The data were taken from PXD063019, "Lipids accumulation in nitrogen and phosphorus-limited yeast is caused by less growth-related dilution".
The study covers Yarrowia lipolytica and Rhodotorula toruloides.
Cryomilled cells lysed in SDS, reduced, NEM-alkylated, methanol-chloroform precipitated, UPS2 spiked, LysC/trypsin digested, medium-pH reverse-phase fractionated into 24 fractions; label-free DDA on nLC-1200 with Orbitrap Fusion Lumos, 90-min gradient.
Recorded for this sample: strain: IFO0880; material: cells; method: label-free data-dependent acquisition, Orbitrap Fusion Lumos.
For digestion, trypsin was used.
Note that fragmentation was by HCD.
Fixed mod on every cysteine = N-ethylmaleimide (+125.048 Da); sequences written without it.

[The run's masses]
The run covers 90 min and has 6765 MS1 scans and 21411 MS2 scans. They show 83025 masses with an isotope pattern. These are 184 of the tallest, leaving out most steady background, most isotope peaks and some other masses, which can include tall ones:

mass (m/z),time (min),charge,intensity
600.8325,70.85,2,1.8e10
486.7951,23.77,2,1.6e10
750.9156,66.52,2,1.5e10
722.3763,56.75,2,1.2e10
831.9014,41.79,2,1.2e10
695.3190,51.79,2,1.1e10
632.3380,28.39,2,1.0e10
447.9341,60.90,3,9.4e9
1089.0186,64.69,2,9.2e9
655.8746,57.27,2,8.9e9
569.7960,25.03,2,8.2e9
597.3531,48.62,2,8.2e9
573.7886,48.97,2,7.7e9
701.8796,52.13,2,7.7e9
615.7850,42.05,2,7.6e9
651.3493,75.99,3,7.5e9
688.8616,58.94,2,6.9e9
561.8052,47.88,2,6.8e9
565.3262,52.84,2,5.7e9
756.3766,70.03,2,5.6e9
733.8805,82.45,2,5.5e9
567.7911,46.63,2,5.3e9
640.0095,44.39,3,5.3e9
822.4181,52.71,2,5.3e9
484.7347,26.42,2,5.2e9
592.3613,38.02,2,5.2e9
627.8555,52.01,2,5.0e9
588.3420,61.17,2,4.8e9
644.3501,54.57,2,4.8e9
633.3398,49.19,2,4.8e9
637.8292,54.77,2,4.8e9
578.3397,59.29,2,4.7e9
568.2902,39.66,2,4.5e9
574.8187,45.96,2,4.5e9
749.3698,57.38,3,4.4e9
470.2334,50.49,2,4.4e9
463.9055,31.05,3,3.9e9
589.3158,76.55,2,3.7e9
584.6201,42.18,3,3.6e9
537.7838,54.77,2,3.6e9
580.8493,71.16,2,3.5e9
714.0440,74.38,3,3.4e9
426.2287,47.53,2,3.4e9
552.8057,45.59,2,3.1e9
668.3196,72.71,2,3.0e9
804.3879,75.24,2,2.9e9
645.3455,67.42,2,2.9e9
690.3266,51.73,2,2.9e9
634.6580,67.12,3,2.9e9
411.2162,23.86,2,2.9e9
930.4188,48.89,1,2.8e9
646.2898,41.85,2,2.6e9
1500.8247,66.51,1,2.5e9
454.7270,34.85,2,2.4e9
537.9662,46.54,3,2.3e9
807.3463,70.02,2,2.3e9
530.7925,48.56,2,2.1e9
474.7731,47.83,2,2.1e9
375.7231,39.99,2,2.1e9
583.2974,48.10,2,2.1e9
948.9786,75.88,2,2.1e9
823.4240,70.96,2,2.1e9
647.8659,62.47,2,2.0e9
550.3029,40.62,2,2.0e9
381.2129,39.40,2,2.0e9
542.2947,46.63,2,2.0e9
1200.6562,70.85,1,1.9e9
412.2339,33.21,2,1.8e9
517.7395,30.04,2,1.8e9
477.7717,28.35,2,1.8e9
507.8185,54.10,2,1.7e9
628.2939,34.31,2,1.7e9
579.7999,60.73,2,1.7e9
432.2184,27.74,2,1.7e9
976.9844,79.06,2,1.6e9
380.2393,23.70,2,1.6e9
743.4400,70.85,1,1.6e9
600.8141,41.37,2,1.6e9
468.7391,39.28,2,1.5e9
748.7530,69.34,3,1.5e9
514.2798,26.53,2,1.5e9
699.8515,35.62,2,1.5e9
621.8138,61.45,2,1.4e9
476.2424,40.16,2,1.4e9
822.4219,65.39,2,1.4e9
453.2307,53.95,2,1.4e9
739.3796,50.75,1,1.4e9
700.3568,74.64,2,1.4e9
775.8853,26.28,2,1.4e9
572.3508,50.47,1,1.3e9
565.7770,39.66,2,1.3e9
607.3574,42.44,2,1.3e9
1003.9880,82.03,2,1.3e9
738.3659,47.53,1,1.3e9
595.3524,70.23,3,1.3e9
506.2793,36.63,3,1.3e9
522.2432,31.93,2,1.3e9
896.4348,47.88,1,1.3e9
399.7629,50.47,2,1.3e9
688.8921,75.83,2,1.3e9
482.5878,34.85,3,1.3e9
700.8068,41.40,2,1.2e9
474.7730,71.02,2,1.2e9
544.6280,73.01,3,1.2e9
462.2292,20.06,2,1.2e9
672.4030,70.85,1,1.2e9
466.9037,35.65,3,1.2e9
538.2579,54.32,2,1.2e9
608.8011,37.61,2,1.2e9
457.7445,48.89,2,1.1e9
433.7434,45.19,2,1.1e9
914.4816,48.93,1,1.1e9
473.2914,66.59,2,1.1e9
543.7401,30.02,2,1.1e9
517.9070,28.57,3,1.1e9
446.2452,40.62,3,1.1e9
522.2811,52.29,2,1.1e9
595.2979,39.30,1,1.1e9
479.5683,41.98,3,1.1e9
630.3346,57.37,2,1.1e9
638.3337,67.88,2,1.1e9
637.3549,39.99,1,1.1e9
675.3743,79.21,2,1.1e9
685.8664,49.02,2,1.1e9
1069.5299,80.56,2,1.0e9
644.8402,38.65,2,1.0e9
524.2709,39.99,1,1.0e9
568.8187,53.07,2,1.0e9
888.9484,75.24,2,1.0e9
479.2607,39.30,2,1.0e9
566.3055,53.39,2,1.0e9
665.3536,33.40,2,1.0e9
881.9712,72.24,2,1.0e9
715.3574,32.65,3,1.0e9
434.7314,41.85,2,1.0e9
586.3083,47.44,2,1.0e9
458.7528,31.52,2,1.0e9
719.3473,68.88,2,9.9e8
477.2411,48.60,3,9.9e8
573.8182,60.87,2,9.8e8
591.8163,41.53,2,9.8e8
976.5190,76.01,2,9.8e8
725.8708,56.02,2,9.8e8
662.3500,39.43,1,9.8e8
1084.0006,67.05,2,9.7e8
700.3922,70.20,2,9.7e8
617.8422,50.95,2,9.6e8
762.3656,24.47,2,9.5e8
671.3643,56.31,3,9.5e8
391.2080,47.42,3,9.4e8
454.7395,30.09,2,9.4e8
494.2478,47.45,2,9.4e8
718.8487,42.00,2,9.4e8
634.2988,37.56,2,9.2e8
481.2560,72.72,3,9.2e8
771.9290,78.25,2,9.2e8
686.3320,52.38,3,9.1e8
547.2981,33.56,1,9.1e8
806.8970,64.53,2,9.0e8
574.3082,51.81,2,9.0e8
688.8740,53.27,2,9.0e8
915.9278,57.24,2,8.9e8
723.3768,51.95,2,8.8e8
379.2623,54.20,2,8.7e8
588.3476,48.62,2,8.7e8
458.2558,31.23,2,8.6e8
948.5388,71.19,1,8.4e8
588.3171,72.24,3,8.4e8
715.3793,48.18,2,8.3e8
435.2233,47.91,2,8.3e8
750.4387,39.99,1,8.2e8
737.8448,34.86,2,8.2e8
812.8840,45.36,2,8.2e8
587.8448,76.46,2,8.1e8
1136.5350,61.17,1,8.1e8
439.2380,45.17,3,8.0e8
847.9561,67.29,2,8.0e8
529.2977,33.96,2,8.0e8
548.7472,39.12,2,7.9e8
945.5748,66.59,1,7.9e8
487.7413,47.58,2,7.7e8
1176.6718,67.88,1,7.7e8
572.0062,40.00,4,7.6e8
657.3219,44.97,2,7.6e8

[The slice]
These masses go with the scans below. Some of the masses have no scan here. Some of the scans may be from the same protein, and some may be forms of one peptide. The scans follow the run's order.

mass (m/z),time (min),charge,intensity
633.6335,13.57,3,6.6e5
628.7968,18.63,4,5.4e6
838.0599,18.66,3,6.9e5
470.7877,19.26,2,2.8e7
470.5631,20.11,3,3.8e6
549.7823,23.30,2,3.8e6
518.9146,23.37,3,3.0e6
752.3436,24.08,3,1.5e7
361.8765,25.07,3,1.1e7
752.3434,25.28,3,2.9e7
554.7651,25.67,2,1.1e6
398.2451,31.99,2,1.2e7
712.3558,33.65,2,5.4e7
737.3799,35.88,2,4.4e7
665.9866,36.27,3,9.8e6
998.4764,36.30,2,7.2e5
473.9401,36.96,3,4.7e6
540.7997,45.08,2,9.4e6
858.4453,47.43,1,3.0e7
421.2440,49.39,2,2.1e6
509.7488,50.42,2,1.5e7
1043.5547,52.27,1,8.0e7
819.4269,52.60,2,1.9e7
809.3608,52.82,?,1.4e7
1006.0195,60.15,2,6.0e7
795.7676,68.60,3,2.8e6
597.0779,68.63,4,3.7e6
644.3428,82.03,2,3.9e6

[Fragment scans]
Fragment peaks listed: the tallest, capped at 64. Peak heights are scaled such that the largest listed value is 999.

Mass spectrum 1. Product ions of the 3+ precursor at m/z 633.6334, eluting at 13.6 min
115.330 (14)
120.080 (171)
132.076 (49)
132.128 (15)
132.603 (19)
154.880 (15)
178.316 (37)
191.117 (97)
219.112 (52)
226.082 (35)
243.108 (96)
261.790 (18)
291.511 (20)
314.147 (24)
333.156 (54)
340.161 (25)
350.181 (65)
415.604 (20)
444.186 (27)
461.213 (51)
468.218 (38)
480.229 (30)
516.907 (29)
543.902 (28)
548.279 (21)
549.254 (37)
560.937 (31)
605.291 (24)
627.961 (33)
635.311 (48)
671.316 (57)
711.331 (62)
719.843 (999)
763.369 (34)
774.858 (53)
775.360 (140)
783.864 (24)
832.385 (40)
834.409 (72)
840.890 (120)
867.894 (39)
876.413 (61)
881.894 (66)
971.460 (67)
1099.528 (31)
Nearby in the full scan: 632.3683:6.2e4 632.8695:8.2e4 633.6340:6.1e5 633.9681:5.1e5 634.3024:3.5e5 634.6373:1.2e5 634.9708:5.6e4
Interpreted peaks: y13^2 719.843 | immonium F 120.080 | y14-NH3^2 775.360 | y15^2 840.890 | a2 191.117 | internal-NQ 243.108 | y8 834.409 | y9 971.460 | y13-NH3^2 711.331 | y16^2 876.413 | y12^2 671.316 | b3 333.156 | b14-H2O^2 774.858 | b2 219.112 | b4 461.213 | y6 635.311 | y15-NH3^2 832.385 | y16-NH3^2 867.894 | internal-QPNQ 468.218 | y7 763.369 | precursor-NH3^3 627.961 | y10 1099.528 | b4-NH3 444.186 | internal-NQP 340.161 | y11-H2O^2 605.291 | b14^2 783.864 | internal-ANQ 314.147 | y5 548.279
Peptide: FANQPNQQHAQSSQASR (prob. 0.99)
Protein: dynamin GTPase (FGENESH: predicted gene_9.12, A0A0K3CK64)

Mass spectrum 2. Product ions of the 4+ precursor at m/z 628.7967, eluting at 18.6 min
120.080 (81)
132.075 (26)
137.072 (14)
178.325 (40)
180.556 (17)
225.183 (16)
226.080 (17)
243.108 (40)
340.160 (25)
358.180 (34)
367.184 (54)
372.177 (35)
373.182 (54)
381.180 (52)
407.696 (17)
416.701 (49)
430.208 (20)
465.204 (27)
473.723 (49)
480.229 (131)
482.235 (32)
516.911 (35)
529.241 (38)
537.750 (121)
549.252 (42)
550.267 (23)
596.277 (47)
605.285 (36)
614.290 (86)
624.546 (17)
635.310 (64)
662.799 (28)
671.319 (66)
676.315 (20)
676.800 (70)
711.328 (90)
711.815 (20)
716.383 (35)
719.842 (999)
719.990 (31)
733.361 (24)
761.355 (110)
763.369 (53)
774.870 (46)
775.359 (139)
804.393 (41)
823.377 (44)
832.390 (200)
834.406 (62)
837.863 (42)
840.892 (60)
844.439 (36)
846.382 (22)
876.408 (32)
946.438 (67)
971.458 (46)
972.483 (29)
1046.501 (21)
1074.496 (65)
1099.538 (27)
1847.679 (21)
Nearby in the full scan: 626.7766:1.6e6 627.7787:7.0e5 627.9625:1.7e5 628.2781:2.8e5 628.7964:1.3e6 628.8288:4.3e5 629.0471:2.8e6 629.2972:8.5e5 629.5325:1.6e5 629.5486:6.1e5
Relative to scan 1, this peptide measures about 613.28 Da heavier. Shared peaks include scan 1's y7, y8, y9, y10, y12^2, y13^2, y15^2 and y16^2. Shifted by that mass: scan 1's b2 to 832.390 (b8 here), b3 to 946.438 (b9 here), b4 to 1074.496 (b10 here).
Interpreted peaks: y13^2 719.842 | b8 832.390 | y14-NH3^2 775.359 | y13^3 480.229 | b10^2 537.750 | b7 761.355 | y13-NH3^2 711.328 | b6 614.290 | immonium F 120.080 | b9 946.438 | y12^2 671.319 | b10 1074.496 | y6 635.310 | y8 834.406 | y15^2 840.892 | y10^3 367.184 | b3 373.182 | y7 763.369 | b7^2 381.180 | b8^2 416.701 | b9^2 473.723 | b6-H2O 596.277 | y9 971.458 | y14-H2O^2 774.870 | internal-NQ 243.108 | b10-NH3^2 529.241 | y11-H2O^2 605.285 | b7-H2O^2 372.177 | y16^2 876.408 | y12-NH3^2 662.799 | y10 1099.538 | b9-NH3^2 465.204 | internal-NQP 340.160 | a7 733.361 | y10^2 550.267 | a10 1046.501 | internal-PNQQHA 676.315 | b4 430.208 | b8-H2O^2 407.696 | precursor-NH3^4 624.546
Peptide: TRN[+0.9840]GPSFANQPNQQHAQSSQASR (prob. 0.98)
Protein: dynamin GTPase (FGENESH: predicted gene_9.12, A0A0K3CK64)

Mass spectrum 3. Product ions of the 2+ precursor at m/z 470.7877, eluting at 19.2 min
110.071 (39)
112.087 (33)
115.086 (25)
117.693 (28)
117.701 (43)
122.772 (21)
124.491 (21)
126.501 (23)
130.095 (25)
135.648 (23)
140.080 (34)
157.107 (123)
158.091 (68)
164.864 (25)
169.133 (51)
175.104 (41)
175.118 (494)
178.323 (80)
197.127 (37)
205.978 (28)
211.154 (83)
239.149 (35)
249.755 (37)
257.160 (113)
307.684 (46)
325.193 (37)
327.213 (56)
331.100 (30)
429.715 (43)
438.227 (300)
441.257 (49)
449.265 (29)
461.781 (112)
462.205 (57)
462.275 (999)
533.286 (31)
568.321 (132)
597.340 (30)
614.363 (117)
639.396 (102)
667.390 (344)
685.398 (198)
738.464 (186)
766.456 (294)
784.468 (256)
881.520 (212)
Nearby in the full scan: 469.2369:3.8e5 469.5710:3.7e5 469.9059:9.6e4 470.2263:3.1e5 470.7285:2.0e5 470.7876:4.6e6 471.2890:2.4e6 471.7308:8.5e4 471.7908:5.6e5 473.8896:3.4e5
Interpreted peaks: precursor-NH3^2 462.275 | y1 175.118 | b7 667.390 | b8 766.456 | y8 784.468 | y7 685.398 | a8 738.464 | b6 568.321 | y1-H2O 157.107 | y6 614.363 | y2-NH3 257.160 | precursor-H2O^2 461.781 | a7 639.396 | y1-NH3 158.091 | b3 327.213 | y6^2 307.684 | b7-H2O^2 325.193 | b2-NH3 239.149 | immonium R-NH3 112.087 | y6-NH3 597.340
Peptide: RVAPGSVVR (prob. 0.95)
Protein: Proteophosphoglycan ppg4 (AAT19DRAFT_16727, A0A2T0A478)

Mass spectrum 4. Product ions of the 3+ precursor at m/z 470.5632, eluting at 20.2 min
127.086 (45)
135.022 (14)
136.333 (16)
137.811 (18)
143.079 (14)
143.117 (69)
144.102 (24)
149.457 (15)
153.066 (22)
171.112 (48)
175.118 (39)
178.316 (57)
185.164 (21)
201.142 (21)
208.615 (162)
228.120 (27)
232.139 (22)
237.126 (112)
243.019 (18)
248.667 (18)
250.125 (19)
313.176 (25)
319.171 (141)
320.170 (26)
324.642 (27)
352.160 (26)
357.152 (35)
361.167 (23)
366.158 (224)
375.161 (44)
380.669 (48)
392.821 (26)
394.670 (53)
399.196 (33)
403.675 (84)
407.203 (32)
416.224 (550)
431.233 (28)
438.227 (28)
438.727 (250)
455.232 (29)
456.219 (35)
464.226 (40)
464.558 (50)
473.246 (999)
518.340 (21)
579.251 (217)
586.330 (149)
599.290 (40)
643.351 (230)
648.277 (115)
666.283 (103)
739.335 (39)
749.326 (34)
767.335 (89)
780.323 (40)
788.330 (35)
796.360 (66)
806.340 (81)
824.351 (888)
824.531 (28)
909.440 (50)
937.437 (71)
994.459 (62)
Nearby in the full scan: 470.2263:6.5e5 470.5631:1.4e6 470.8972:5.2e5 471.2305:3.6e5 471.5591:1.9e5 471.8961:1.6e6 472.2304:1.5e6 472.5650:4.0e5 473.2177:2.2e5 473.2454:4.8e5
Interpreted peaks: y5 473.246 | b8 824.351 | y4 416.224 | y7 643.351 | b5 579.251 | y4^2 208.615 | y6 586.330 | y3 319.171 | b6-H2O 648.277 | y5^2 237.126 | b6 666.283 | b7 767.335 | b8-H2O^2 403.675 | b8-H2O 806.340 | b9 937.437 | internal-GL-CO 143.117 | a8 796.360 | b10 994.459 | a9 909.440 | precursor-H2O^3 464.558 | internal-GL 171.112 | b7-H2O^2 375.161 | b4 464.226 | y1 175.118 | a7 739.335 | y5-NH3 456.219 | b7-H2O 749.326 | y4-NH3 399.196 | b3 407.203 | y5-H2O 455.232 | y5-H2O^2 228.120 | b6-H2O^2 324.642 | b2 320.170 | y7-H2O^2 313.176 | y2 232.139
Peptide: RYSGDSTGLGPSGR (prob. 0.99)
Protein: Protein arginine methyltransferase NDUFAF7 (FGENESH: predicted gene_8.472, A0A0K3CNK0)

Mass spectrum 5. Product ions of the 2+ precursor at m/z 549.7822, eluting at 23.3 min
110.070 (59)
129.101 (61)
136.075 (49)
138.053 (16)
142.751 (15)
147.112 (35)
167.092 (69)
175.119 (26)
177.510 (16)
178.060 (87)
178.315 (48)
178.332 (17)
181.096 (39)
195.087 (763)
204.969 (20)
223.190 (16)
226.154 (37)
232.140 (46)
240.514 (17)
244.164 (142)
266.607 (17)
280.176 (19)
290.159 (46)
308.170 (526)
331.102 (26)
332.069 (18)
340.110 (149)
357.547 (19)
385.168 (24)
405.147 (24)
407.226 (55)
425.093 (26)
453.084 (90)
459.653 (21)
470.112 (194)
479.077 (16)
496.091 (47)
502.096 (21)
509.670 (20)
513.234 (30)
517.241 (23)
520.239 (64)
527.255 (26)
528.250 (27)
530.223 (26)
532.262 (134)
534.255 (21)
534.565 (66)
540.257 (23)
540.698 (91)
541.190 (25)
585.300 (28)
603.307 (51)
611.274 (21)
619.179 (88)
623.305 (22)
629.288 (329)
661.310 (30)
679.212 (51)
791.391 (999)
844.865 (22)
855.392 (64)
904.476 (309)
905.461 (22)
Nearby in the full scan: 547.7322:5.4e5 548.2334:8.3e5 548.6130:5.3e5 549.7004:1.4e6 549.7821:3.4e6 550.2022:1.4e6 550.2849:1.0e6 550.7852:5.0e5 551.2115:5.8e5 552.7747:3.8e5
Interpreted peaks: y7 791.391 | b2 195.087 | b3 308.170 | y8 904.476 | y2 244.164 | a2 167.092 | b8 855.392 | y1-H2O 129.101 | immonium H 110.070 | y3 407.226 | immonium Y 136.075 | b3-H2O 290.159 | y2-H2O 226.154 | y1 147.112 | internal-PASE 385.168 | y5 623.305 | a3 280.176
Peptide: GHLPASEYPK (prob. 0.99)
Protein: BY PROTMAP: gi|472584693|gb|EMS22279.1| transmembrane receptor [Rhodosporidium toruloides NP11] gi|647399200|emb|CDR43741.1| RHTO0S08e05138g1_1 [Rhodosporidium toruloides] (FGENESH: predicted gene_5.464, A0A0K3CDR3)

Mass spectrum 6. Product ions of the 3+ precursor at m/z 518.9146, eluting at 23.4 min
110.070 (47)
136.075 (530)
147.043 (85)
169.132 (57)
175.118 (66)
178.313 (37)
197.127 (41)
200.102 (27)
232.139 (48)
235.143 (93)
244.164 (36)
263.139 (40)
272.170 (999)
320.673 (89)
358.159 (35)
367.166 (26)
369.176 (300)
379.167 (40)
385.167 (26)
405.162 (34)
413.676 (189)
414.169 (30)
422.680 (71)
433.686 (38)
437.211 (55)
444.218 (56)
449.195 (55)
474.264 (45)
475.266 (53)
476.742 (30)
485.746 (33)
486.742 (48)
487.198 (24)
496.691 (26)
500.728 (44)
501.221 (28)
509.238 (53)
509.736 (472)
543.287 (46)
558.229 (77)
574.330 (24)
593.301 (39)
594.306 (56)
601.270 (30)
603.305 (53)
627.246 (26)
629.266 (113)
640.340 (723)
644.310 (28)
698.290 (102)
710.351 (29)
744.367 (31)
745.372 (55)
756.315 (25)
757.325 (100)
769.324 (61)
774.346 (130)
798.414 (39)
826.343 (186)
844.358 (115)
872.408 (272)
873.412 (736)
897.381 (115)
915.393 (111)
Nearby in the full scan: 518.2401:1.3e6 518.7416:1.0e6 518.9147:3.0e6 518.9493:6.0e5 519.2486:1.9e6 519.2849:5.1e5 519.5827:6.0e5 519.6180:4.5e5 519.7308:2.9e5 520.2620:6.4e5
Interpreted peaks: y2 272.170 | y6 640.340 | immonium Y 136.075 | internal-PVGD 369.176 | b8-H2O^2 413.676 | b8-H2O 826.343 | b8 844.358 | b9-H2O 897.381 | b6 629.266 | b9 915.393 | b7 757.325 | y6^2 320.673 | b5 558.229 | b8^2 422.680 | y1 175.118 | internal-PV-CO 169.132 | y4 444.218 | b9-H2O^2 449.195 | immonium H 110.070 | y5 543.287 | internal-PV 197.127 | b7^2 379.167 | y5-H2O^2 263.139 | y8 798.414 | b8-NH3^2 414.169 | a6 601.270 | internal-AQ 200.102 | b4 487.198
Peptide: AYHN[+0.9840]AAQSAPVGDPR (prob. 0.95)
Protein: T-complex protein 1 subunit alpha (FGENESH: predicted gene_7.140, A0A0K3CDU1)

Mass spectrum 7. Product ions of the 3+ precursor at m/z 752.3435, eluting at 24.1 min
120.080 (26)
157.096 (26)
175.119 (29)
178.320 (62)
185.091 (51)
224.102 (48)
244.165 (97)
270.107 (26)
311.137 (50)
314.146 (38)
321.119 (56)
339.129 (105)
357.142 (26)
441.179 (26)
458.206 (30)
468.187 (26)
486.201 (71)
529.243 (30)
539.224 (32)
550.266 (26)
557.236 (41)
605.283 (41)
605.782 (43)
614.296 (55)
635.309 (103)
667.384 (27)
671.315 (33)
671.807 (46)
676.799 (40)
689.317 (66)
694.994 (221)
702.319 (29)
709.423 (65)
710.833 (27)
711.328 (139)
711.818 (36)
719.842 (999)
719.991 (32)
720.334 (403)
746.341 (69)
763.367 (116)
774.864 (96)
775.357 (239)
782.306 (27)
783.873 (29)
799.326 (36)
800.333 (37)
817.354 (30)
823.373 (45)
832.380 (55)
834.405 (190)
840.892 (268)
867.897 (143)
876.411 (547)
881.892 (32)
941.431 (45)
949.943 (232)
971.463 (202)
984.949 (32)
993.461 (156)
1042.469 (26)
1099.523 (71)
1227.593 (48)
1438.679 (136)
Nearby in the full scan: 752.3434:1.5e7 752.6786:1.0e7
Relative to scan 2, this peptide measures about 257.15 Da lighter. Recurring here: that scan's y8, y9, y10, y10^2, y12^2, y13^2, y15^2 and y16^2. Moved by the same mass: that scan's b6 to 357.142 (b4 here), b10 to 817.354 (b8 here).
Interpreted peaks: y13^2 719.842 | y16^2 876.411 | y15^2 840.892 | y14-NH3^2 775.357 | y17^2 949.943 | y19^3 694.994 | y9 971.463 | y8 834.405 | y18^2 993.461 | y16-NH3^2 867.897 | y13-NH3^2 711.328 | y13 1438.679 | y7 763.367 | b4-H2O 339.129 | y6 635.309 | y14-H2O^2 774.864 | b5-H2O 486.201 | y10 1099.523 | precursor-H2O^3 746.341 | y15-NH3^2 832.380 | y11^2 614.296 | internal-PS 185.091 | y11 1227.593 | y17-NH3^2 941.431 | y11-NH3^2 605.782 | y11-H2O^2 605.283 | b6-H2O 557.236 | internal-ANQ 314.146 | y12^2 671.315 | y18-NH3^2 984.949 | b8 817.354 | y14^2 783.873 | y1 175.119 | y13-H2O^2 710.833 | b3 270.107 | internal-PS-CO 157.096 | y10^2 550.266 | immonium F 120.080 | b4 357.142
Peptide: N[+0.9840]GPSFANQPNQQHAQSSQASR (prob. 0.98)
Protein: dynamin GTPase (FGENESH: predicted gene_9.12, A0A0K3CK64)

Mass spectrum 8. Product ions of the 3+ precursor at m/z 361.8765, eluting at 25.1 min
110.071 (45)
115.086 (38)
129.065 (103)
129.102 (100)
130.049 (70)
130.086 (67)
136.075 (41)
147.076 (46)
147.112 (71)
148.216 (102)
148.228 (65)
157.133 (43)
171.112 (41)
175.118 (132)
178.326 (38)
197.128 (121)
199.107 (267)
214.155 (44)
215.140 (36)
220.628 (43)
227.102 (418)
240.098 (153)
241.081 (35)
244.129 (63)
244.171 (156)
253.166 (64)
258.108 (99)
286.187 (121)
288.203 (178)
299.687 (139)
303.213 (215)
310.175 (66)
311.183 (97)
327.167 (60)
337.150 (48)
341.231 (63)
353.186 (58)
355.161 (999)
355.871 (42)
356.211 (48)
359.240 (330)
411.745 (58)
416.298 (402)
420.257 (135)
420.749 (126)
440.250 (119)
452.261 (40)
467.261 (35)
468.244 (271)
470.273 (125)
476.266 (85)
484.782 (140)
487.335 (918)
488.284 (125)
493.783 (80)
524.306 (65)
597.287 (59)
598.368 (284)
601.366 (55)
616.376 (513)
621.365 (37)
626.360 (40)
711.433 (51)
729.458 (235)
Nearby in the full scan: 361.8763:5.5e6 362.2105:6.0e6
Interpreted peaks: b3 355.161 | y4 487.335 | y5 616.376 | b2 227.102 | y3 416.298 | y5-H2O 598.368 | b4 468.244 | a2 199.107 | y6 729.458 | y2 303.213 | y4^2 244.171 | internal-EQ-H2O 240.098 | y8-H2O^2 484.782 | y5-H2O^2 299.687 | y7-H2O^2 420.257 | y7-NH3^2 420.749 | internal-EAIR 470.273 | y2-NH3 286.187 | a4 440.250 | y1-H2O 129.102 | internal-EQ 258.108 | y8^2 493.783 | y1 147.112 | y1-NH3 130.086 | internal-AIR 341.231 | a3 327.167 | b5 597.287 | b3-H2O 337.150 | precursor-H2O^3 355.871
Peptide: PEQLEAIRK (prob. 0.99)
Protein: T-complex protein 1 subunit alpha (FGENESH: predicted gene_7.140, A0A0K3CDU1)

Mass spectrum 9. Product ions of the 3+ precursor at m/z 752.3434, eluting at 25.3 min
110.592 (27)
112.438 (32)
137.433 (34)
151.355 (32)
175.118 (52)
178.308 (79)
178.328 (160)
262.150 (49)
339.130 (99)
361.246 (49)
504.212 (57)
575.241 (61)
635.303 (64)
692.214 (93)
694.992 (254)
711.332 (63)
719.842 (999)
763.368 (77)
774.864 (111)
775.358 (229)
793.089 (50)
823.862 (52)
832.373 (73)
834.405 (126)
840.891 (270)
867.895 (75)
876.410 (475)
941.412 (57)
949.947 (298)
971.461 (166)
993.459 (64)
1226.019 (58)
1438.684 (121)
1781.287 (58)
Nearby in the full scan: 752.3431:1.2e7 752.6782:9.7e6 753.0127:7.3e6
The same precursor as scan 7. Shared peaks include that scan's y9, y13, y13^2, y15^2, y16^2, y17^2, y18^2 and y19^3.
Interpreted peaks: y13^2 719.842 | y16^2 876.410 | y17^2 949.947 | y15^2 840.891 | y19^3 694.992 | y14-NH3^2 775.358 | y9 971.461 | y8 834.405 | y13 1438.684 | y14-H2O^2 774.864 | b4-H2O 339.130 | y7 763.368 | y16-NH3^2 867.895 | y15-NH3^2 832.373 | y18^2 993.459 | y6 635.303 | y13-NH3^2 711.332 | b6 575.241 | b5 504.212 | y1 175.118 | y2 262.150
Peptide: N[+0.9840]GPSFANQPNQQHAQSSQASR (prob. 0.90)
Protein: dynamin GTPase (FGENESH: predicted gene_9.12, A0A0K3CK64)

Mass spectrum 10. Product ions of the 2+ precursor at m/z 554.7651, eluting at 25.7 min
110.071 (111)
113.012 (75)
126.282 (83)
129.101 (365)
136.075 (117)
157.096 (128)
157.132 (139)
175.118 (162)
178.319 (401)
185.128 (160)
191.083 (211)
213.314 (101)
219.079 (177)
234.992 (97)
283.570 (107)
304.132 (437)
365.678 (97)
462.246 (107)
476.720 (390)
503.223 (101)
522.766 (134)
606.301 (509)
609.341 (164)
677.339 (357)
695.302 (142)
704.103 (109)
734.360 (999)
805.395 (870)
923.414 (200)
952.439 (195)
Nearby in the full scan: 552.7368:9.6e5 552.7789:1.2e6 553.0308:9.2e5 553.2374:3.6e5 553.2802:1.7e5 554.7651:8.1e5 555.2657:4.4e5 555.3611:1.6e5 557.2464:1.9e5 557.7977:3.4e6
Interpreted peaks: y8 734.360 | y9 805.395 | y6 606.301 | b3 304.132 | y10^2 476.720 | a2 129.101 | y7 677.339 | internal-M[+15.9949]A-CO 191.083 | y10 952.439 | internal-M[+15.9949]A 219.079 | y1 175.118 | precursor-CH4SO^2 522.766 | b2 157.096 | y4 462.246 | b6 503.223
Peptide: GVM[+15.9949]AGAGSGMVR (prob. 0.99)
Protein: RNA helicase (FGENESH: predicted gene_15.40, A0A0K3CPJ3)

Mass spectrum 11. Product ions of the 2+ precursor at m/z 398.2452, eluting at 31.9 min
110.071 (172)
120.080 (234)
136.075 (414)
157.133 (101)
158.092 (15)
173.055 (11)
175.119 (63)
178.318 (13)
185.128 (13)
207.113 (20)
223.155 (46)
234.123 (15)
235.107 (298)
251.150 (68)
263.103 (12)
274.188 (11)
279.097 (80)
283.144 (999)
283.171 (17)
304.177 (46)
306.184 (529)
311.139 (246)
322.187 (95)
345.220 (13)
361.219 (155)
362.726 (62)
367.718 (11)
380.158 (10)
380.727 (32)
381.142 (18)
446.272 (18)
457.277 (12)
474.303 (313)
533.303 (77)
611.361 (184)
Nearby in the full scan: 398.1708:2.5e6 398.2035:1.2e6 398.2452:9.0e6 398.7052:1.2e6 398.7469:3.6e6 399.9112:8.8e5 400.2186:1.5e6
Interpreted peaks: y5^2 306.184 | y4 474.303 | y5 611.361 | immonium H 110.071 | y3 361.219 | a2 157.133 | b3 322.187 | internal-LH 251.150 | y1 175.119 | y6^2 362.726 | internal-LH-CO 223.155 | b3-H2O 304.177 | y1-NH3 158.092 | b2 185.128 | y4-NH3 457.277 | y2 274.188
Peptide: ALHLSVR (prob. 0.98)
Protein: pyridoxal 5'-phosphate synthase (RHTO0S_19e02432g, A0A061BL39)

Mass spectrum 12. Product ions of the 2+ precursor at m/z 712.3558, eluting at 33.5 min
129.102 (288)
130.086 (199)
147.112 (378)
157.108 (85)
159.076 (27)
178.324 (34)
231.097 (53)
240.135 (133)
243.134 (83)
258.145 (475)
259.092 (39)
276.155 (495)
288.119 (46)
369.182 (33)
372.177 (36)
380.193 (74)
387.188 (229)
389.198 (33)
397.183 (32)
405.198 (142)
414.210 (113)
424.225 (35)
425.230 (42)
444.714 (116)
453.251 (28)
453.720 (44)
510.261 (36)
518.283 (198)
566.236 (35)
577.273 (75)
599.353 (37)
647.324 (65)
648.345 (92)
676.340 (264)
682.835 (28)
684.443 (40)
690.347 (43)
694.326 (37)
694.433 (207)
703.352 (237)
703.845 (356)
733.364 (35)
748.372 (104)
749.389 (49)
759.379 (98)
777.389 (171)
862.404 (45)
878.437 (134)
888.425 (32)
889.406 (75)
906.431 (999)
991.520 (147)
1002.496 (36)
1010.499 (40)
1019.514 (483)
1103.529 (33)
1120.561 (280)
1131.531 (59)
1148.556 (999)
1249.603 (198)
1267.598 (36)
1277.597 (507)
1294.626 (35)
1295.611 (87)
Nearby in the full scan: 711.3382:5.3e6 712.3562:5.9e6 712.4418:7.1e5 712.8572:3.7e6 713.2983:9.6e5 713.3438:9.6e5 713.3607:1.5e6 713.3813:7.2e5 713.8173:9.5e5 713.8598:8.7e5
Interpreted peaks: b7 906.431 | b9 1148.556 | b10 1277.597 | y2 276.155 | b8 1019.514 | y2-H2O 258.145 | y1 147.112 | precursor-NH3^2 703.845 | y1-H2O 129.102 | a9 1120.561 | b5 676.340 | precursor-H2O^2 703.352 | y3-H2O 387.188 | y1-NH3 130.086 | y4 518.283 | y10-H2O 1249.603 | b6 777.389 | a8 991.520 | y3 405.198 | a7 878.437 | b7-H2O^2 444.714 | b3 414.210 | y6 748.372 | b6-H2O 759.379 | a5 648.345 | internal-EL 243.134 | b7-NH3 889.406 | b4 577.273 | b6-H2O^2 380.193 | y5 647.324 | b9-NH3 1131.531 | internal-TE 231.097 | a6 749.389 | b7^2 453.720 | y8 1010.499 | internal-EE 259.092 | b8-NH3 1002.496 | internal-ELE 372.177 | b8^2 510.261 | y10 1267.598 | y7^2 424.225 | b6^2 389.198 | b7-H2O 888.425 | b3-NH3 397.183
Peptide: RQEYVTELEEK (prob. 0.99)
Protein: BZIP domain-containing protein (FGENESH: predicted gene_5.307, A0A0K3CI61)

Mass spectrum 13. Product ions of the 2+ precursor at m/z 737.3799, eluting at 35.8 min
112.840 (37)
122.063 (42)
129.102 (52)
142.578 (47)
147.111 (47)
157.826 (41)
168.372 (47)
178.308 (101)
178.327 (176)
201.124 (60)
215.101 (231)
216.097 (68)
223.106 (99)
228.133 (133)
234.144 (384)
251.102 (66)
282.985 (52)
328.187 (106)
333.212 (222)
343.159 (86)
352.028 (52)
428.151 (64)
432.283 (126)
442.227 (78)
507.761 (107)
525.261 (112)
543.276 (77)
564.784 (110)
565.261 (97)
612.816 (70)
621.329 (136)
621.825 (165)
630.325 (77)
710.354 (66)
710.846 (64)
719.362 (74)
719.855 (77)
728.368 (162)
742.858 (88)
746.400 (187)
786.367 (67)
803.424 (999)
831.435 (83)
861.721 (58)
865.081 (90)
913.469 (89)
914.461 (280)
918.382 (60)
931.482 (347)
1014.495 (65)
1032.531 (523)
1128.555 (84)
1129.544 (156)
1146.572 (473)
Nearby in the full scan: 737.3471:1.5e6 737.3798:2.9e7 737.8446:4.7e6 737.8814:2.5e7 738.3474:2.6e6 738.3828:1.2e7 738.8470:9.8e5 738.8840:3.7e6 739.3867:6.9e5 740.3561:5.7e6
Interpreted peaks: y8 803.424 | y10 1032.531 | y11 1146.572 | y2 234.144 | y9 931.482 | y9-NH3 914.461 | b2 215.101 | y3 333.212 | y7 746.400 | y12-NH3^2 621.825 | b7 728.368 | y11-NH3 1129.544 | y12-H2O^2 621.329 | internal-LN 228.133 | y4 432.283 | b5-H2O 525.261 | y11-H2O^2 564.784 | y10-H2O^2 507.761 | b3 328.187 | y9-H2O 913.469 | internal-DLN 343.159 | y11-H2O 1128.555 | b4 442.227 | b5 543.276 | y12^2 630.325 | internal-NT 216.097 | b7-H2O 710.354 | y1-H2O 129.102 | y1 147.111
Peptide: VDLNTQGGQEVVSK (prob. 0.99)
Protein: ATP-dependent DNA helicase II subunit 1 (FGENESH: predicted gene_2.14, A0A0K3C5L7)

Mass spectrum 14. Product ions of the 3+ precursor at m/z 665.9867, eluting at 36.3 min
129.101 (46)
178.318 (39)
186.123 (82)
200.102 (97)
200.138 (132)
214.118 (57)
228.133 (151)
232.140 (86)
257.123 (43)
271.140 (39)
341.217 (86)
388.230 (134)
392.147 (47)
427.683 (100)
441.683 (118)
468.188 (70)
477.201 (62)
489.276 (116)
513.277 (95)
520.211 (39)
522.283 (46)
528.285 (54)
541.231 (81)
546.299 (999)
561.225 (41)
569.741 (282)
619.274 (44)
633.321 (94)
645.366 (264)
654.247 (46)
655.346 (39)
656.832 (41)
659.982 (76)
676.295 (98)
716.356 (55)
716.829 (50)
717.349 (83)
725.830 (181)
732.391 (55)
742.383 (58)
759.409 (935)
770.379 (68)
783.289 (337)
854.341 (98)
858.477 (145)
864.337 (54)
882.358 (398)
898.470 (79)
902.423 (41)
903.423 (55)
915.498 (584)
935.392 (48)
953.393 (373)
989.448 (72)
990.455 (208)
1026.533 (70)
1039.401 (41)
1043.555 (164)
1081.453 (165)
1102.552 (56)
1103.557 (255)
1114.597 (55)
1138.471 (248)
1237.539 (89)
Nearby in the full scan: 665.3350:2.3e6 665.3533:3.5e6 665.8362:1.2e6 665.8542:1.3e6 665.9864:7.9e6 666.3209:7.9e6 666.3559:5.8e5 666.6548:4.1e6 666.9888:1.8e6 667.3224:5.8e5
Interpreted peaks: y6 546.299 | y8 759.409 | y10 915.498 | b9 882.358 | b10 953.393 | b8 783.289 | b12^2 569.741 | y7 645.366 | b12 1138.471 | b15^2 725.830 | b11 1081.453 | y11 1043.555 | y9 858.477 | y4 388.230 | b9^2 441.683 | y5 489.276 | b14^2 676.295 | internal-AQ 200.102 | y11-H2O^2 513.277 | b13 1237.539 | y2 232.140 | internal-VN-CO 186.123 | b11^2 541.231 | y10-NH3 898.470 | precursor-H2O^3 659.982 | y11-NH3 1026.533 | b10^2 477.201 | y8-NH3 742.383 | internal-VN 214.118 | y12 1114.597 | y6-H2O 528.285 | b15-H2O^2 716.829 | b10-H2O 935.392 | b8^2 392.147 | b7 654.247 | y11^2 522.283 | b13^2 619.274 | internal-AQG 257.123 | b20-H2O^2 902.423 | b12-NH3^2 561.225 | internal-GVN 271.140
Peptide: GSGHEGEEVAQGVNVGTGVGR (prob. 0.99)
Protein: Protein arginine methyltransferase NDUFAF7 (FGENESH: predicted gene_8.472, A0A0K3CNK0)

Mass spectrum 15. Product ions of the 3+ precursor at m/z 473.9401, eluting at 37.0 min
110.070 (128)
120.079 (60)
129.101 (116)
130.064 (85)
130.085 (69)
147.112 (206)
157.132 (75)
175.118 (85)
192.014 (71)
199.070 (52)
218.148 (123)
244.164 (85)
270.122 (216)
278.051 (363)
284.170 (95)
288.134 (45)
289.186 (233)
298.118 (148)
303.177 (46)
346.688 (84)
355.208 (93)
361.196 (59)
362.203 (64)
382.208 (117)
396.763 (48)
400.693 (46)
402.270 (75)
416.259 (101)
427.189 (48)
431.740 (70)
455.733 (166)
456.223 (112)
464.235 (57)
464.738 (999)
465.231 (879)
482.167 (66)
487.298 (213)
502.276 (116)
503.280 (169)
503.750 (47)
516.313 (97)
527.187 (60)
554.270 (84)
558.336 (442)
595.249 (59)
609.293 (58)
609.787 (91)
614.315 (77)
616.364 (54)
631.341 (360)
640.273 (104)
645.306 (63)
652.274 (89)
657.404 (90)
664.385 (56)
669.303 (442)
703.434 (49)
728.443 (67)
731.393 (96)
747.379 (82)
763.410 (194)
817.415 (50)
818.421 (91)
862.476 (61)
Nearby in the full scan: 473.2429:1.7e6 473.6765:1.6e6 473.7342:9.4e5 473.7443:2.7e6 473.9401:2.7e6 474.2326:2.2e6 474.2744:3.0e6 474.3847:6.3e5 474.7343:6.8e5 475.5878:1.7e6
Interpreted peaks: y5 558.336 | y4 487.298 | b7 763.410 | immonium H 110.070 | b7^2 382.208 | y3 416.259 | y6 657.404 | y1 175.118 | b6^2 346.688 | b8^2 431.740 | y7 728.443 | b8 862.476 | y2 303.177
Peptide: KSHPELAVAALQR (prob. 0.99)
Protein: RHTO0S09e03862g1_1 (FGENESH: predicted gene_11.186, A0A061B4J3)

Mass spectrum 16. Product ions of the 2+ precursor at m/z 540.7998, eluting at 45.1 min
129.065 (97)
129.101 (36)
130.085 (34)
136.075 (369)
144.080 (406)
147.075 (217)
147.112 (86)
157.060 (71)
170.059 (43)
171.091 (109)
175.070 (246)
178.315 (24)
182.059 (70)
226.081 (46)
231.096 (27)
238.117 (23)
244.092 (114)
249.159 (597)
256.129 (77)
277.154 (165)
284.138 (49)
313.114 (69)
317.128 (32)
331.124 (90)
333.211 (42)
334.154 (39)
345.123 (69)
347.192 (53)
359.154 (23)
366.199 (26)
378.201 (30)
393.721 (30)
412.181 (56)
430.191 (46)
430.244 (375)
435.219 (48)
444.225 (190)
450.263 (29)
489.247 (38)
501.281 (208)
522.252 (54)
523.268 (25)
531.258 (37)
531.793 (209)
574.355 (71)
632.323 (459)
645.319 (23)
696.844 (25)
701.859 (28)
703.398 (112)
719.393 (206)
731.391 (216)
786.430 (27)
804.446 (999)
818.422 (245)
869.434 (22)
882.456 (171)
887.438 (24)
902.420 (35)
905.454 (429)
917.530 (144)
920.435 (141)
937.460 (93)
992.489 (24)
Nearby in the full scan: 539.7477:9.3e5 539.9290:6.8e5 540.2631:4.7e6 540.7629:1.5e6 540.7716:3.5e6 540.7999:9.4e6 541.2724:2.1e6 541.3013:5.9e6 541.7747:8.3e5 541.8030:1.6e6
Interpreted peaks: y7 804.446 | a2 249.159 | immonium Y 136.075 | precursor-H2O^2 531.793 | b2 277.154 | y8 917.530 | y6 703.398 | y1 147.112 | y5 574.355 | y3 333.211 | y1-H2O 129.101 | y1-NH3 130.085 | b3 378.201 | y7-H2O^2 393.721 | y8-H2O^2 450.263 | y7-H2O 786.430 | internal-TEQ 359.154
Peptide: YLTEQLSVK (prob. 0.99)
Protein: T-complex protein 1 subunit alpha (FGENESH: predicted gene_7.140, A0A0K3CDU1)
Probable co-eluting peptide: SSSSVMAPWK/2 at m/z 540.26, with b2 175.070 | y3 430.244 | y4 501.281 | y5 632.323 | y6 731.391 | y7 818.422 | y8 905.454 | y9 992.489

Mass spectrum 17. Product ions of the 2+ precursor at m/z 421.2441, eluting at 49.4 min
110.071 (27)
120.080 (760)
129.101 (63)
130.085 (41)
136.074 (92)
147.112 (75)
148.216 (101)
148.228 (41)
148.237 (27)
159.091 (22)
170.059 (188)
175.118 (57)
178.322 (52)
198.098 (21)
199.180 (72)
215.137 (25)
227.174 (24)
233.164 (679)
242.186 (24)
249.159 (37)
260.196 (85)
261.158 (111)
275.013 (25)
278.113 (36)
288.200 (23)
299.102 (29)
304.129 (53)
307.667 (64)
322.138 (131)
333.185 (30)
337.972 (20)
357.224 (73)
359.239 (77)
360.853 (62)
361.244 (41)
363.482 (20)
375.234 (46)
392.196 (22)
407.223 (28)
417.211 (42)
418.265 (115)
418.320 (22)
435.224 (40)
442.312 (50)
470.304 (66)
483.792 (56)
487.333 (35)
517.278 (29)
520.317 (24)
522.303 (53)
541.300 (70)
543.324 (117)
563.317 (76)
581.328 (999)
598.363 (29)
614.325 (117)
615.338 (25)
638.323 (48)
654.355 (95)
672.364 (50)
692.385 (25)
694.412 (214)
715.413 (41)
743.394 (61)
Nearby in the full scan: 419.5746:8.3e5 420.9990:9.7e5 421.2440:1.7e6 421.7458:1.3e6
Interpreted peaks: y5 581.328 | immonium F 120.080 | a2 233.164 | y6 694.412 | internal-YGT 322.138 | y4 418.265 | b2 261.158 | immonium Y 136.074 | y2 260.196 | y5-H2O 563.317 | y1 147.112 | y1-H2O 129.101 | internal-YGT-H2O 304.129 | y1-NH3 130.085 | y3 361.244 | internal-LYGT 435.224 | internal-TL 215.137 | y2-H2O 242.186
Peptide: FLYGTLK (prob. 0.95)
Protein: Conserved oligomeric Golgi complex subunit 4 (AAT19DRAFT_8954, A0A2T0AIQ0)

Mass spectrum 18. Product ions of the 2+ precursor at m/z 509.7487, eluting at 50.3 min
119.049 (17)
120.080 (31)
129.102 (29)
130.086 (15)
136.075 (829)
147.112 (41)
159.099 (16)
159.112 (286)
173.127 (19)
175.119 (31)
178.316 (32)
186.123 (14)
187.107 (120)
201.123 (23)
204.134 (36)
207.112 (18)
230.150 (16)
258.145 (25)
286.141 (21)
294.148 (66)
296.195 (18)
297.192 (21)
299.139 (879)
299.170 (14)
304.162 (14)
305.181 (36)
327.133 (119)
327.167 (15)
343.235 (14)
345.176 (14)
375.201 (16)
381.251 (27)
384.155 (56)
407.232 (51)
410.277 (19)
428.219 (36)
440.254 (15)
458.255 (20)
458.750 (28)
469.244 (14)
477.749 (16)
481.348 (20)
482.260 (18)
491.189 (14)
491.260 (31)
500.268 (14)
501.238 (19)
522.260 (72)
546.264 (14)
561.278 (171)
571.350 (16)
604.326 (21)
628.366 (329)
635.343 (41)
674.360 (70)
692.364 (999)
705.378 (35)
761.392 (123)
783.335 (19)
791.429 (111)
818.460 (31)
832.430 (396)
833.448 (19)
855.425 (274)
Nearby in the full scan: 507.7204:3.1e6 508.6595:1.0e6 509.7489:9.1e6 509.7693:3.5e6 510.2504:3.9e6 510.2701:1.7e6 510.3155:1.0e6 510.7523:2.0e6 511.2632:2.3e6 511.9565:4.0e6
Interpreted peaks: y6 692.364 | a2 299.139 | immonium Y 136.075 | y6-CH4SO 628.366 | y7 855.425 | b2 327.133 | y7-CH4SO 791.429 | y4 522.260 | y6-H2O 674.360 | y2 294.148 | b3 384.155 | y3 407.232 | y5 635.343 | y1 147.112 | y7^2 428.219 | y1-H2O 129.102 | internal-GLD 286.141 | precursor-NH3^2 501.238 | precursor-CH4SO^2 477.749 | y2-CH4SO 230.150 | y1-NH3 130.086 | y3-CH4SO 343.235
Peptide: YYGLDLM[+15.9949]K (prob. 0.99)
Protein: T-complex protein 1 subunit alpha (FGENESH: predicted gene_7.140, A0A0K3CDU1)
Probable co-eluting peptide: SVASIWAER/2 at m/z 509.77, with y1 175.119 | b2 187.107 | b3 258.145 | y2 304.162 | b4 345.176 | y3 375.201 | y4 561.278 | y6 761.392 | y7 832.430

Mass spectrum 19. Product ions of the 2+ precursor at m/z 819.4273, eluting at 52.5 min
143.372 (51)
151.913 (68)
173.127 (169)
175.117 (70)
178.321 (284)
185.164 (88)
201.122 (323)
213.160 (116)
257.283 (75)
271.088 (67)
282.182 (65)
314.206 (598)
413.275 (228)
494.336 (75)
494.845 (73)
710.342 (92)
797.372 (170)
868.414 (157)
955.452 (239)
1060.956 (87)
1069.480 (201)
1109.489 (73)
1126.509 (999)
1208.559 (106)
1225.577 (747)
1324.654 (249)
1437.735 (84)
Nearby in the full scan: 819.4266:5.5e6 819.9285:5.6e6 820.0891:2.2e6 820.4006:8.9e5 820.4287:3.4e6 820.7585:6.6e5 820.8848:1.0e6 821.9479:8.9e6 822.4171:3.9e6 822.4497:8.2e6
Interpreted peaks: y11 1126.509 | y12 1225.577 | b3 314.206 | b2 201.122 | y13 1324.654 | y9 955.452 | b4 413.275 | y10 1069.480 | y7 797.372 | a2 173.127 | y8 868.414 | internal-VL 213.160 | y12-NH3 1208.559 | y6 710.342 | internal-VL-CO 185.164 | y14 1437.735 | b5-H2O 494.336 | y11-NH3 1109.489 | y1 175.117
Peptide: TVLVVGNSASGYDVTR (prob. 0.99)
Protein: Putative flavin dependent monooxygenase (FGENESH: predicted gene_7.235, A0A0K3CE21)

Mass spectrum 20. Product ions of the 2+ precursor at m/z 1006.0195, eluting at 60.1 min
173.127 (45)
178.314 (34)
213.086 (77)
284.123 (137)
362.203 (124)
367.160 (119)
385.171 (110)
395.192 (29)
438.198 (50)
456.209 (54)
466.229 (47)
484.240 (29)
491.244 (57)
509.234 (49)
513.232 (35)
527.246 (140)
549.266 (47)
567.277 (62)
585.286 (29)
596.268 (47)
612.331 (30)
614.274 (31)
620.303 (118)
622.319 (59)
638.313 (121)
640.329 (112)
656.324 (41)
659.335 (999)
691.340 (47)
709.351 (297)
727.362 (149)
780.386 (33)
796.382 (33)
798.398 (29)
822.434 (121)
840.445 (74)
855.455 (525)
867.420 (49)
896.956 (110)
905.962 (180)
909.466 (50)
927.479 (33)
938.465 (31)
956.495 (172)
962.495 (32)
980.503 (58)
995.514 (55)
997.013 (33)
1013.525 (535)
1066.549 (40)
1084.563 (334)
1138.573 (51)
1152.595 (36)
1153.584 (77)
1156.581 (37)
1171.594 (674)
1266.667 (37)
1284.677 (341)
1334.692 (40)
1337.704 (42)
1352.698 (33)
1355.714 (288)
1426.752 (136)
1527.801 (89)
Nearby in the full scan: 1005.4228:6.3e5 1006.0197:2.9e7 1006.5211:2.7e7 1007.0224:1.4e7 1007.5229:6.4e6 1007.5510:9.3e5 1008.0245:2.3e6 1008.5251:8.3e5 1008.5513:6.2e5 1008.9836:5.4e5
Interpreted peaks: y6 659.335 | y12 1171.594 | y10 1013.525 | y8 855.455 | y13 1284.677 | y11 1084.563 | b8-H2O 709.351 | y14 1355.714 | y19^2 905.962 | y9 956.495 | b8 727.362 | internal-PDATAA 527.246 | internal-PDA 284.123 | y15 1426.752 | y3 362.203 | b9-H2O 822.434 | b7-H2O 638.313 | internal-PDAT 385.171 | y19-H2O^2 896.956 | y16 1527.801 | y12-H2O 1153.584 | internal-PD 213.086 | b9 840.445 | b6-H2O 567.277 | b11-H2O 980.503 | y4 491.244 | y10-H2O 995.514 | internal-PDATA 456.209 | b13-H2O 1138.573 | b10-H2O 909.466 | b5-H2O 466.229 | a2 173.127 | y14-H2O 1337.704 | b7 656.324 | b15-H2O 1334.692 | y11-H2O 1066.549 | b13 1156.581 | y13-H2O 1266.667 | internal-PAESQ 513.232 | b15 1352.698 | precursor-H2O^2 997.013 | b10 927.479 | y20^2 962.495 | b4-H2O 395.192 | b5 484.240 | b6 585.286
Peptide: SLPDATAALSAGTPVPAESQK (prob. 0.99)
Protein: Proteophosphoglycan ppg4 (AAT19DRAFT_16727, A0A2T0A478)

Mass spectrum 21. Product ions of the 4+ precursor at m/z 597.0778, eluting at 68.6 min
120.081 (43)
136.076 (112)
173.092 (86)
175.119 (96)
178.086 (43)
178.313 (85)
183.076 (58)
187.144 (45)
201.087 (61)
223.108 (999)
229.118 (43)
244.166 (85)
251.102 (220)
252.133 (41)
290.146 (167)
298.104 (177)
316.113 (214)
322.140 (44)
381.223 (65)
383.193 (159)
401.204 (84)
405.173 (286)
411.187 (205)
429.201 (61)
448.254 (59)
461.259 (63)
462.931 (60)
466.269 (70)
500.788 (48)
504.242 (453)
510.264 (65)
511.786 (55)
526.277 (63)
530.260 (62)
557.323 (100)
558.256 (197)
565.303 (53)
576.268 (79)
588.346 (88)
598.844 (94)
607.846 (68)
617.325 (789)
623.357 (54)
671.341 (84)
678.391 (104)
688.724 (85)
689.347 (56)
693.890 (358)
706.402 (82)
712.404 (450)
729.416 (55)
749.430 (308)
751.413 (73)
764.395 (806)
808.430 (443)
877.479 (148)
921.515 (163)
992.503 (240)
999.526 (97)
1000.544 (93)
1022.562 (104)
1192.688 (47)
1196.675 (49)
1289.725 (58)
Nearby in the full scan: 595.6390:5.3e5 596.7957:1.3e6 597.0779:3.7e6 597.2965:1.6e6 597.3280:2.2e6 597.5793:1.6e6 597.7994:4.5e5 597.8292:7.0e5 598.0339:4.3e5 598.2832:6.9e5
Interpreted peaks: a2 223.108 | y21^3 712.404 | y7 808.430 | y13^2 693.890 | b2 251.102 | y8 921.515 | immonium Y 136.076 | y9 1022.562 | b10 999.526 | y20^3 688.724 | y2 244.166 | y6 751.413 | internal-PPGLT 466.269 | y4 510.264 | y3 381.223 | y8^2 461.259 | y13^3 462.931 | y12 1289.725 | y9^2 511.786 | y14^2 729.416 | y5 623.357 | b3 322.140 | internal-PPG 252.133
Peptide: SYAATAHLLAPPGLTIGQIEHPK (prob. 0.99)
Protein: protein-serine/threonine phosphatase (Rt10032_c13g5019, A0A511KKU1)

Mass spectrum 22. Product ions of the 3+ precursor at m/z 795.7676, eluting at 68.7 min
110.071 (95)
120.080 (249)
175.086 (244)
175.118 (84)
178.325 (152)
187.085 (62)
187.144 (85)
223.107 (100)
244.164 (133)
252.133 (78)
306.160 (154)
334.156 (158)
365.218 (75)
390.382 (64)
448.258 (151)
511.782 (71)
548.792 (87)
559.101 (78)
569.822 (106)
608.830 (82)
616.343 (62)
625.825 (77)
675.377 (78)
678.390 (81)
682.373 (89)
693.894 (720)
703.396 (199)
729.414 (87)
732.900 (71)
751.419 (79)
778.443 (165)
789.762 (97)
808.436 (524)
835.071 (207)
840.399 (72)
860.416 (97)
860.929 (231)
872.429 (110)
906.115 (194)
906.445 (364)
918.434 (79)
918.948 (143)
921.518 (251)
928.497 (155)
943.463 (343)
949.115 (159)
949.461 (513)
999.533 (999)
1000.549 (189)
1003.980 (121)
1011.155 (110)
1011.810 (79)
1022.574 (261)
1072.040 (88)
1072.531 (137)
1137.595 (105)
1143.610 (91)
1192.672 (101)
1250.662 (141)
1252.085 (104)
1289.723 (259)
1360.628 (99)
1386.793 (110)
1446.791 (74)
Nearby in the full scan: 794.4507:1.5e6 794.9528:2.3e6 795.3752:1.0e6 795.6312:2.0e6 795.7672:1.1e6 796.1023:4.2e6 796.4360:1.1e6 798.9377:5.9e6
Same neutral mass as scan 21, in a different charge state and at about the same time. The peaks in common include scan 21's y6, y7, y8, y9, y9^2, y12, y13^2 and y14^2.
Interpreted peaks: b10 999.533 | y13^2 693.894 | y7 808.436 | y9 1022.574 | y12 1289.723 | y8 921.518 | b9 928.497 | b13 1250.662 | y2 244.164 | y13 1386.793 | y11 1192.672 | a2 223.107 | precursor-H2O^3 789.762 | immonium H 110.071 | b14^2 682.373 | b11^2 548.792 | y14^2 729.414 | y6 751.419 | internal-PPG 252.133 | b13^2 625.825 | internal-PPGL 365.218 | b15-H2O 1446.791 | y9^2 511.782 | b15^2 732.900
Peptide: SYAATAHLLAPPGLTIGQIEHPK (prob. 0.90)
Protein: protein-serine/threonine phosphatase (Rt10032_c13g5019, A0A511KKU1)

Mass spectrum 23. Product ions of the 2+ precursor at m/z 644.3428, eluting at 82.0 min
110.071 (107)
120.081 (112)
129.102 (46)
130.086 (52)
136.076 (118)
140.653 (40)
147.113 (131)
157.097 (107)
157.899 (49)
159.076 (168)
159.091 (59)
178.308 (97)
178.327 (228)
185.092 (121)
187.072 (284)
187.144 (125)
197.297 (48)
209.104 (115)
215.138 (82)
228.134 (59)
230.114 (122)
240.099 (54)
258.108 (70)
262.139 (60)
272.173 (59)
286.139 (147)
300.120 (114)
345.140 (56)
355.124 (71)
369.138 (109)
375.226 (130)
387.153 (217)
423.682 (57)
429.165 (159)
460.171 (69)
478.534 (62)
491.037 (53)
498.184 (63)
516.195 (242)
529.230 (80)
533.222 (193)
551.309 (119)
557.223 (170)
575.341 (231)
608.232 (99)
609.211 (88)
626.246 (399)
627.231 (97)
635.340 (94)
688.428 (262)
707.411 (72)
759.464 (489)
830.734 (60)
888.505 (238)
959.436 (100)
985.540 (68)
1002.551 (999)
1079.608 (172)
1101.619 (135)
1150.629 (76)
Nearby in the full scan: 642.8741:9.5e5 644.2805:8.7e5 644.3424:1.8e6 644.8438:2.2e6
Interpreted peaks: y9 1002.551 | y7 759.464 | b2 187.072 | y6 688.428 | y8 888.505 | y5 575.341 | a2 159.076 | b3 286.139 | y10 1101.619 | y1 147.113 | y3 375.226 | y10^2 551.309 | precursor-H2O^2 635.340 | b5 529.230 | y2 262.139 | y1-NH3 130.086 | y1-H2O 129.102
Peptide: DAVNEALSILDK (prob. 0.99)
Protein: BZIP domain-containing protein (FGENESH: predicted gene_5.307, A0A0K3CI61)

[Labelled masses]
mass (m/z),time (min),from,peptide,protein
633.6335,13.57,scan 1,FANQPNQQHAQSSQASR,dynamin GTPase (A0A0K3CK64)
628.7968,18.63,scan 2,TRN[+0.9840]GPSFANQPNQQHAQSSQASR,dynamin GTPase (A0A0K3CK64)
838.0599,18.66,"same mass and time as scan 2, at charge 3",TRN[+0.9840]GPSFANQPNQQHAQSSQASR,dynamin GTPase (A0A0K3CK64)
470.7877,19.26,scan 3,RVAPGSVVR,Proteophosphoglycan ppg4 (A0A2T0A478)
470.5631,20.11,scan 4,RYSGDSTGLGPSGR,Protein arginine methyltransferase NDUFAF7 (A0A0K3CNK0)
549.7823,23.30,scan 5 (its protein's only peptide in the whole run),GHLPASEYPK,BY PROTMAP: gi|472584693|gb|EMS22279.1| transmembrane receptor [Rhodosporidium toruloides NP11] gi|647399200|emb|CDR43741.1| RHTO0S08e05138g1_1 [Rhodosporidium toruloides] (A0A0K3CDR3) (rests on one peptide)
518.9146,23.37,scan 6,AYHN[+0.9840]AAQSAPVGDPR,T-complex protein 1 subunit alpha (A0A0K3CDU1)
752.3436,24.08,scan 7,N[+0.9840]GPSFANQPNQQHAQSSQASR,dynamin GTPase (A0A0K3CK64)
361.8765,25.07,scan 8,PEQLEAIRK,T-complex protein 1 subunit alpha (A0A0K3CDU1)
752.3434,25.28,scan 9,N[+0.9840]GPSFANQPNQQHAQSSQASR,dynamin GTPase (A0A0K3CK64)
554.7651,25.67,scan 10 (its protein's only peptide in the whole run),GVM[+15.9949]AGAGSGMVR,RNA helicase (A0A0K3CPJ3) (rests on one peptide)
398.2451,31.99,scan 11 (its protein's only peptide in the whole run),ALHLSVR,pyridoxal 5'-phosphate synthase (A0A061BL39) (rests on one peptide)
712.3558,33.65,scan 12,RQEYVTELEEK,BZIP domain-containing protein (A0A0K3CI61)
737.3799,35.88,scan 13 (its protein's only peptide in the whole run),VDLNTQGGQEVVSK,ATP-dependent DNA helicase II subunit 1 (A0A0K3C5L7) (rests on one peptide)
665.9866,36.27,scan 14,GSGHEGEEVAQGVNVGTGVGR,Protein arginine methyltransferase NDUFAF7 (A0A0K3CNK0)
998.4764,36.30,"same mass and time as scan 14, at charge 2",GSGHEGEEVAQGVNVGTGVGR,Protein arginine methyltransferase NDUFAF7 (A0A0K3CNK0)
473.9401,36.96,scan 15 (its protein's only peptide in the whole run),KSHPELAVAALQR,RHTO0S09e03862g1_1 (A0A061B4J3) (rests on one peptide)
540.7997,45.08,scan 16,YLTEQLSVK,T-complex protein 1 subunit alpha (A0A0K3CDU1)
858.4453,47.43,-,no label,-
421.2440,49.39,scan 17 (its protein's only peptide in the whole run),FLYGTLK,Conserved oligomeric Golgi complex subunit 4 (A0A2T0AIQ0) (rests on one peptide)
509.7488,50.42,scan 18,YYGLDLM[+15.9949]K,T-complex protein 1 subunit alpha (A0A0K3CDU1)
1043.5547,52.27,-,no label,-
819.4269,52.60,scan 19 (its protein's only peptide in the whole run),TVLVVGNSASGYDVTR,Putative flavin dependent monooxygenase (A0A0K3CE21) (rests on one peptide)
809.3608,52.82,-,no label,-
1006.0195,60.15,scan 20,SLPDATAALSAGTPVPAESQK,Proteophosphoglycan ppg4 (A0A2T0A478)
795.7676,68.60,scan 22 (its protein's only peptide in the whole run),SYAATAHLLAPPGLTIGQIEHPK,protein-serine/threonine phosphatase (A0A511KKU1) (rests on one peptide)
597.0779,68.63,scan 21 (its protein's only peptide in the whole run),SYAATAHLLAPPGLTIGQIEHPK,protein-serine/threonine phosphatase (A0A511KKU1) (rests on one peptide)
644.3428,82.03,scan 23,DAVNEALSILDK,BZIP domain-containing protein (A0A0K3CI61)

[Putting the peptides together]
- Scans 1, 2, 7 and 9: 3 peptides of dynamin GTPase (FGENESH: predicted gene_9.12, A0A0K3CK64). These scans cover residues 620-642 of its 862 residues.
- Scans 3 and 20: 2 peptides of Proteophosphoglycan ppg4 (AAT19DRAFT_16727, A0A2T0A478). These scans cover residues 330-359 of its 509 residues.
- Scans 4 and 14: 2 peptides of Protein arginine methyltransferase NDUFAF7 (FGENESH: predicted gene_8.472, A0A0K3CNK0). These scans cover residues 92-112 and 477-490 of its 530 residues.
- Scans 6, 8, 16 and 18: 4 peptides of T-complex protein 1 subunit alpha (FGENESH: predicted gene_7.140, A0A0K3CDU1). These scans cover residues 143-151, 269-277, 481-495 and 500-507 of its 560 residues.
- Scans 12 and 23: 2 peptides of BZIP domain-containing protein (FGENESH: predicted gene_5.307, A0A0K3CI61). These scans cover residues 74-84 and 529-540 of its 550 residues.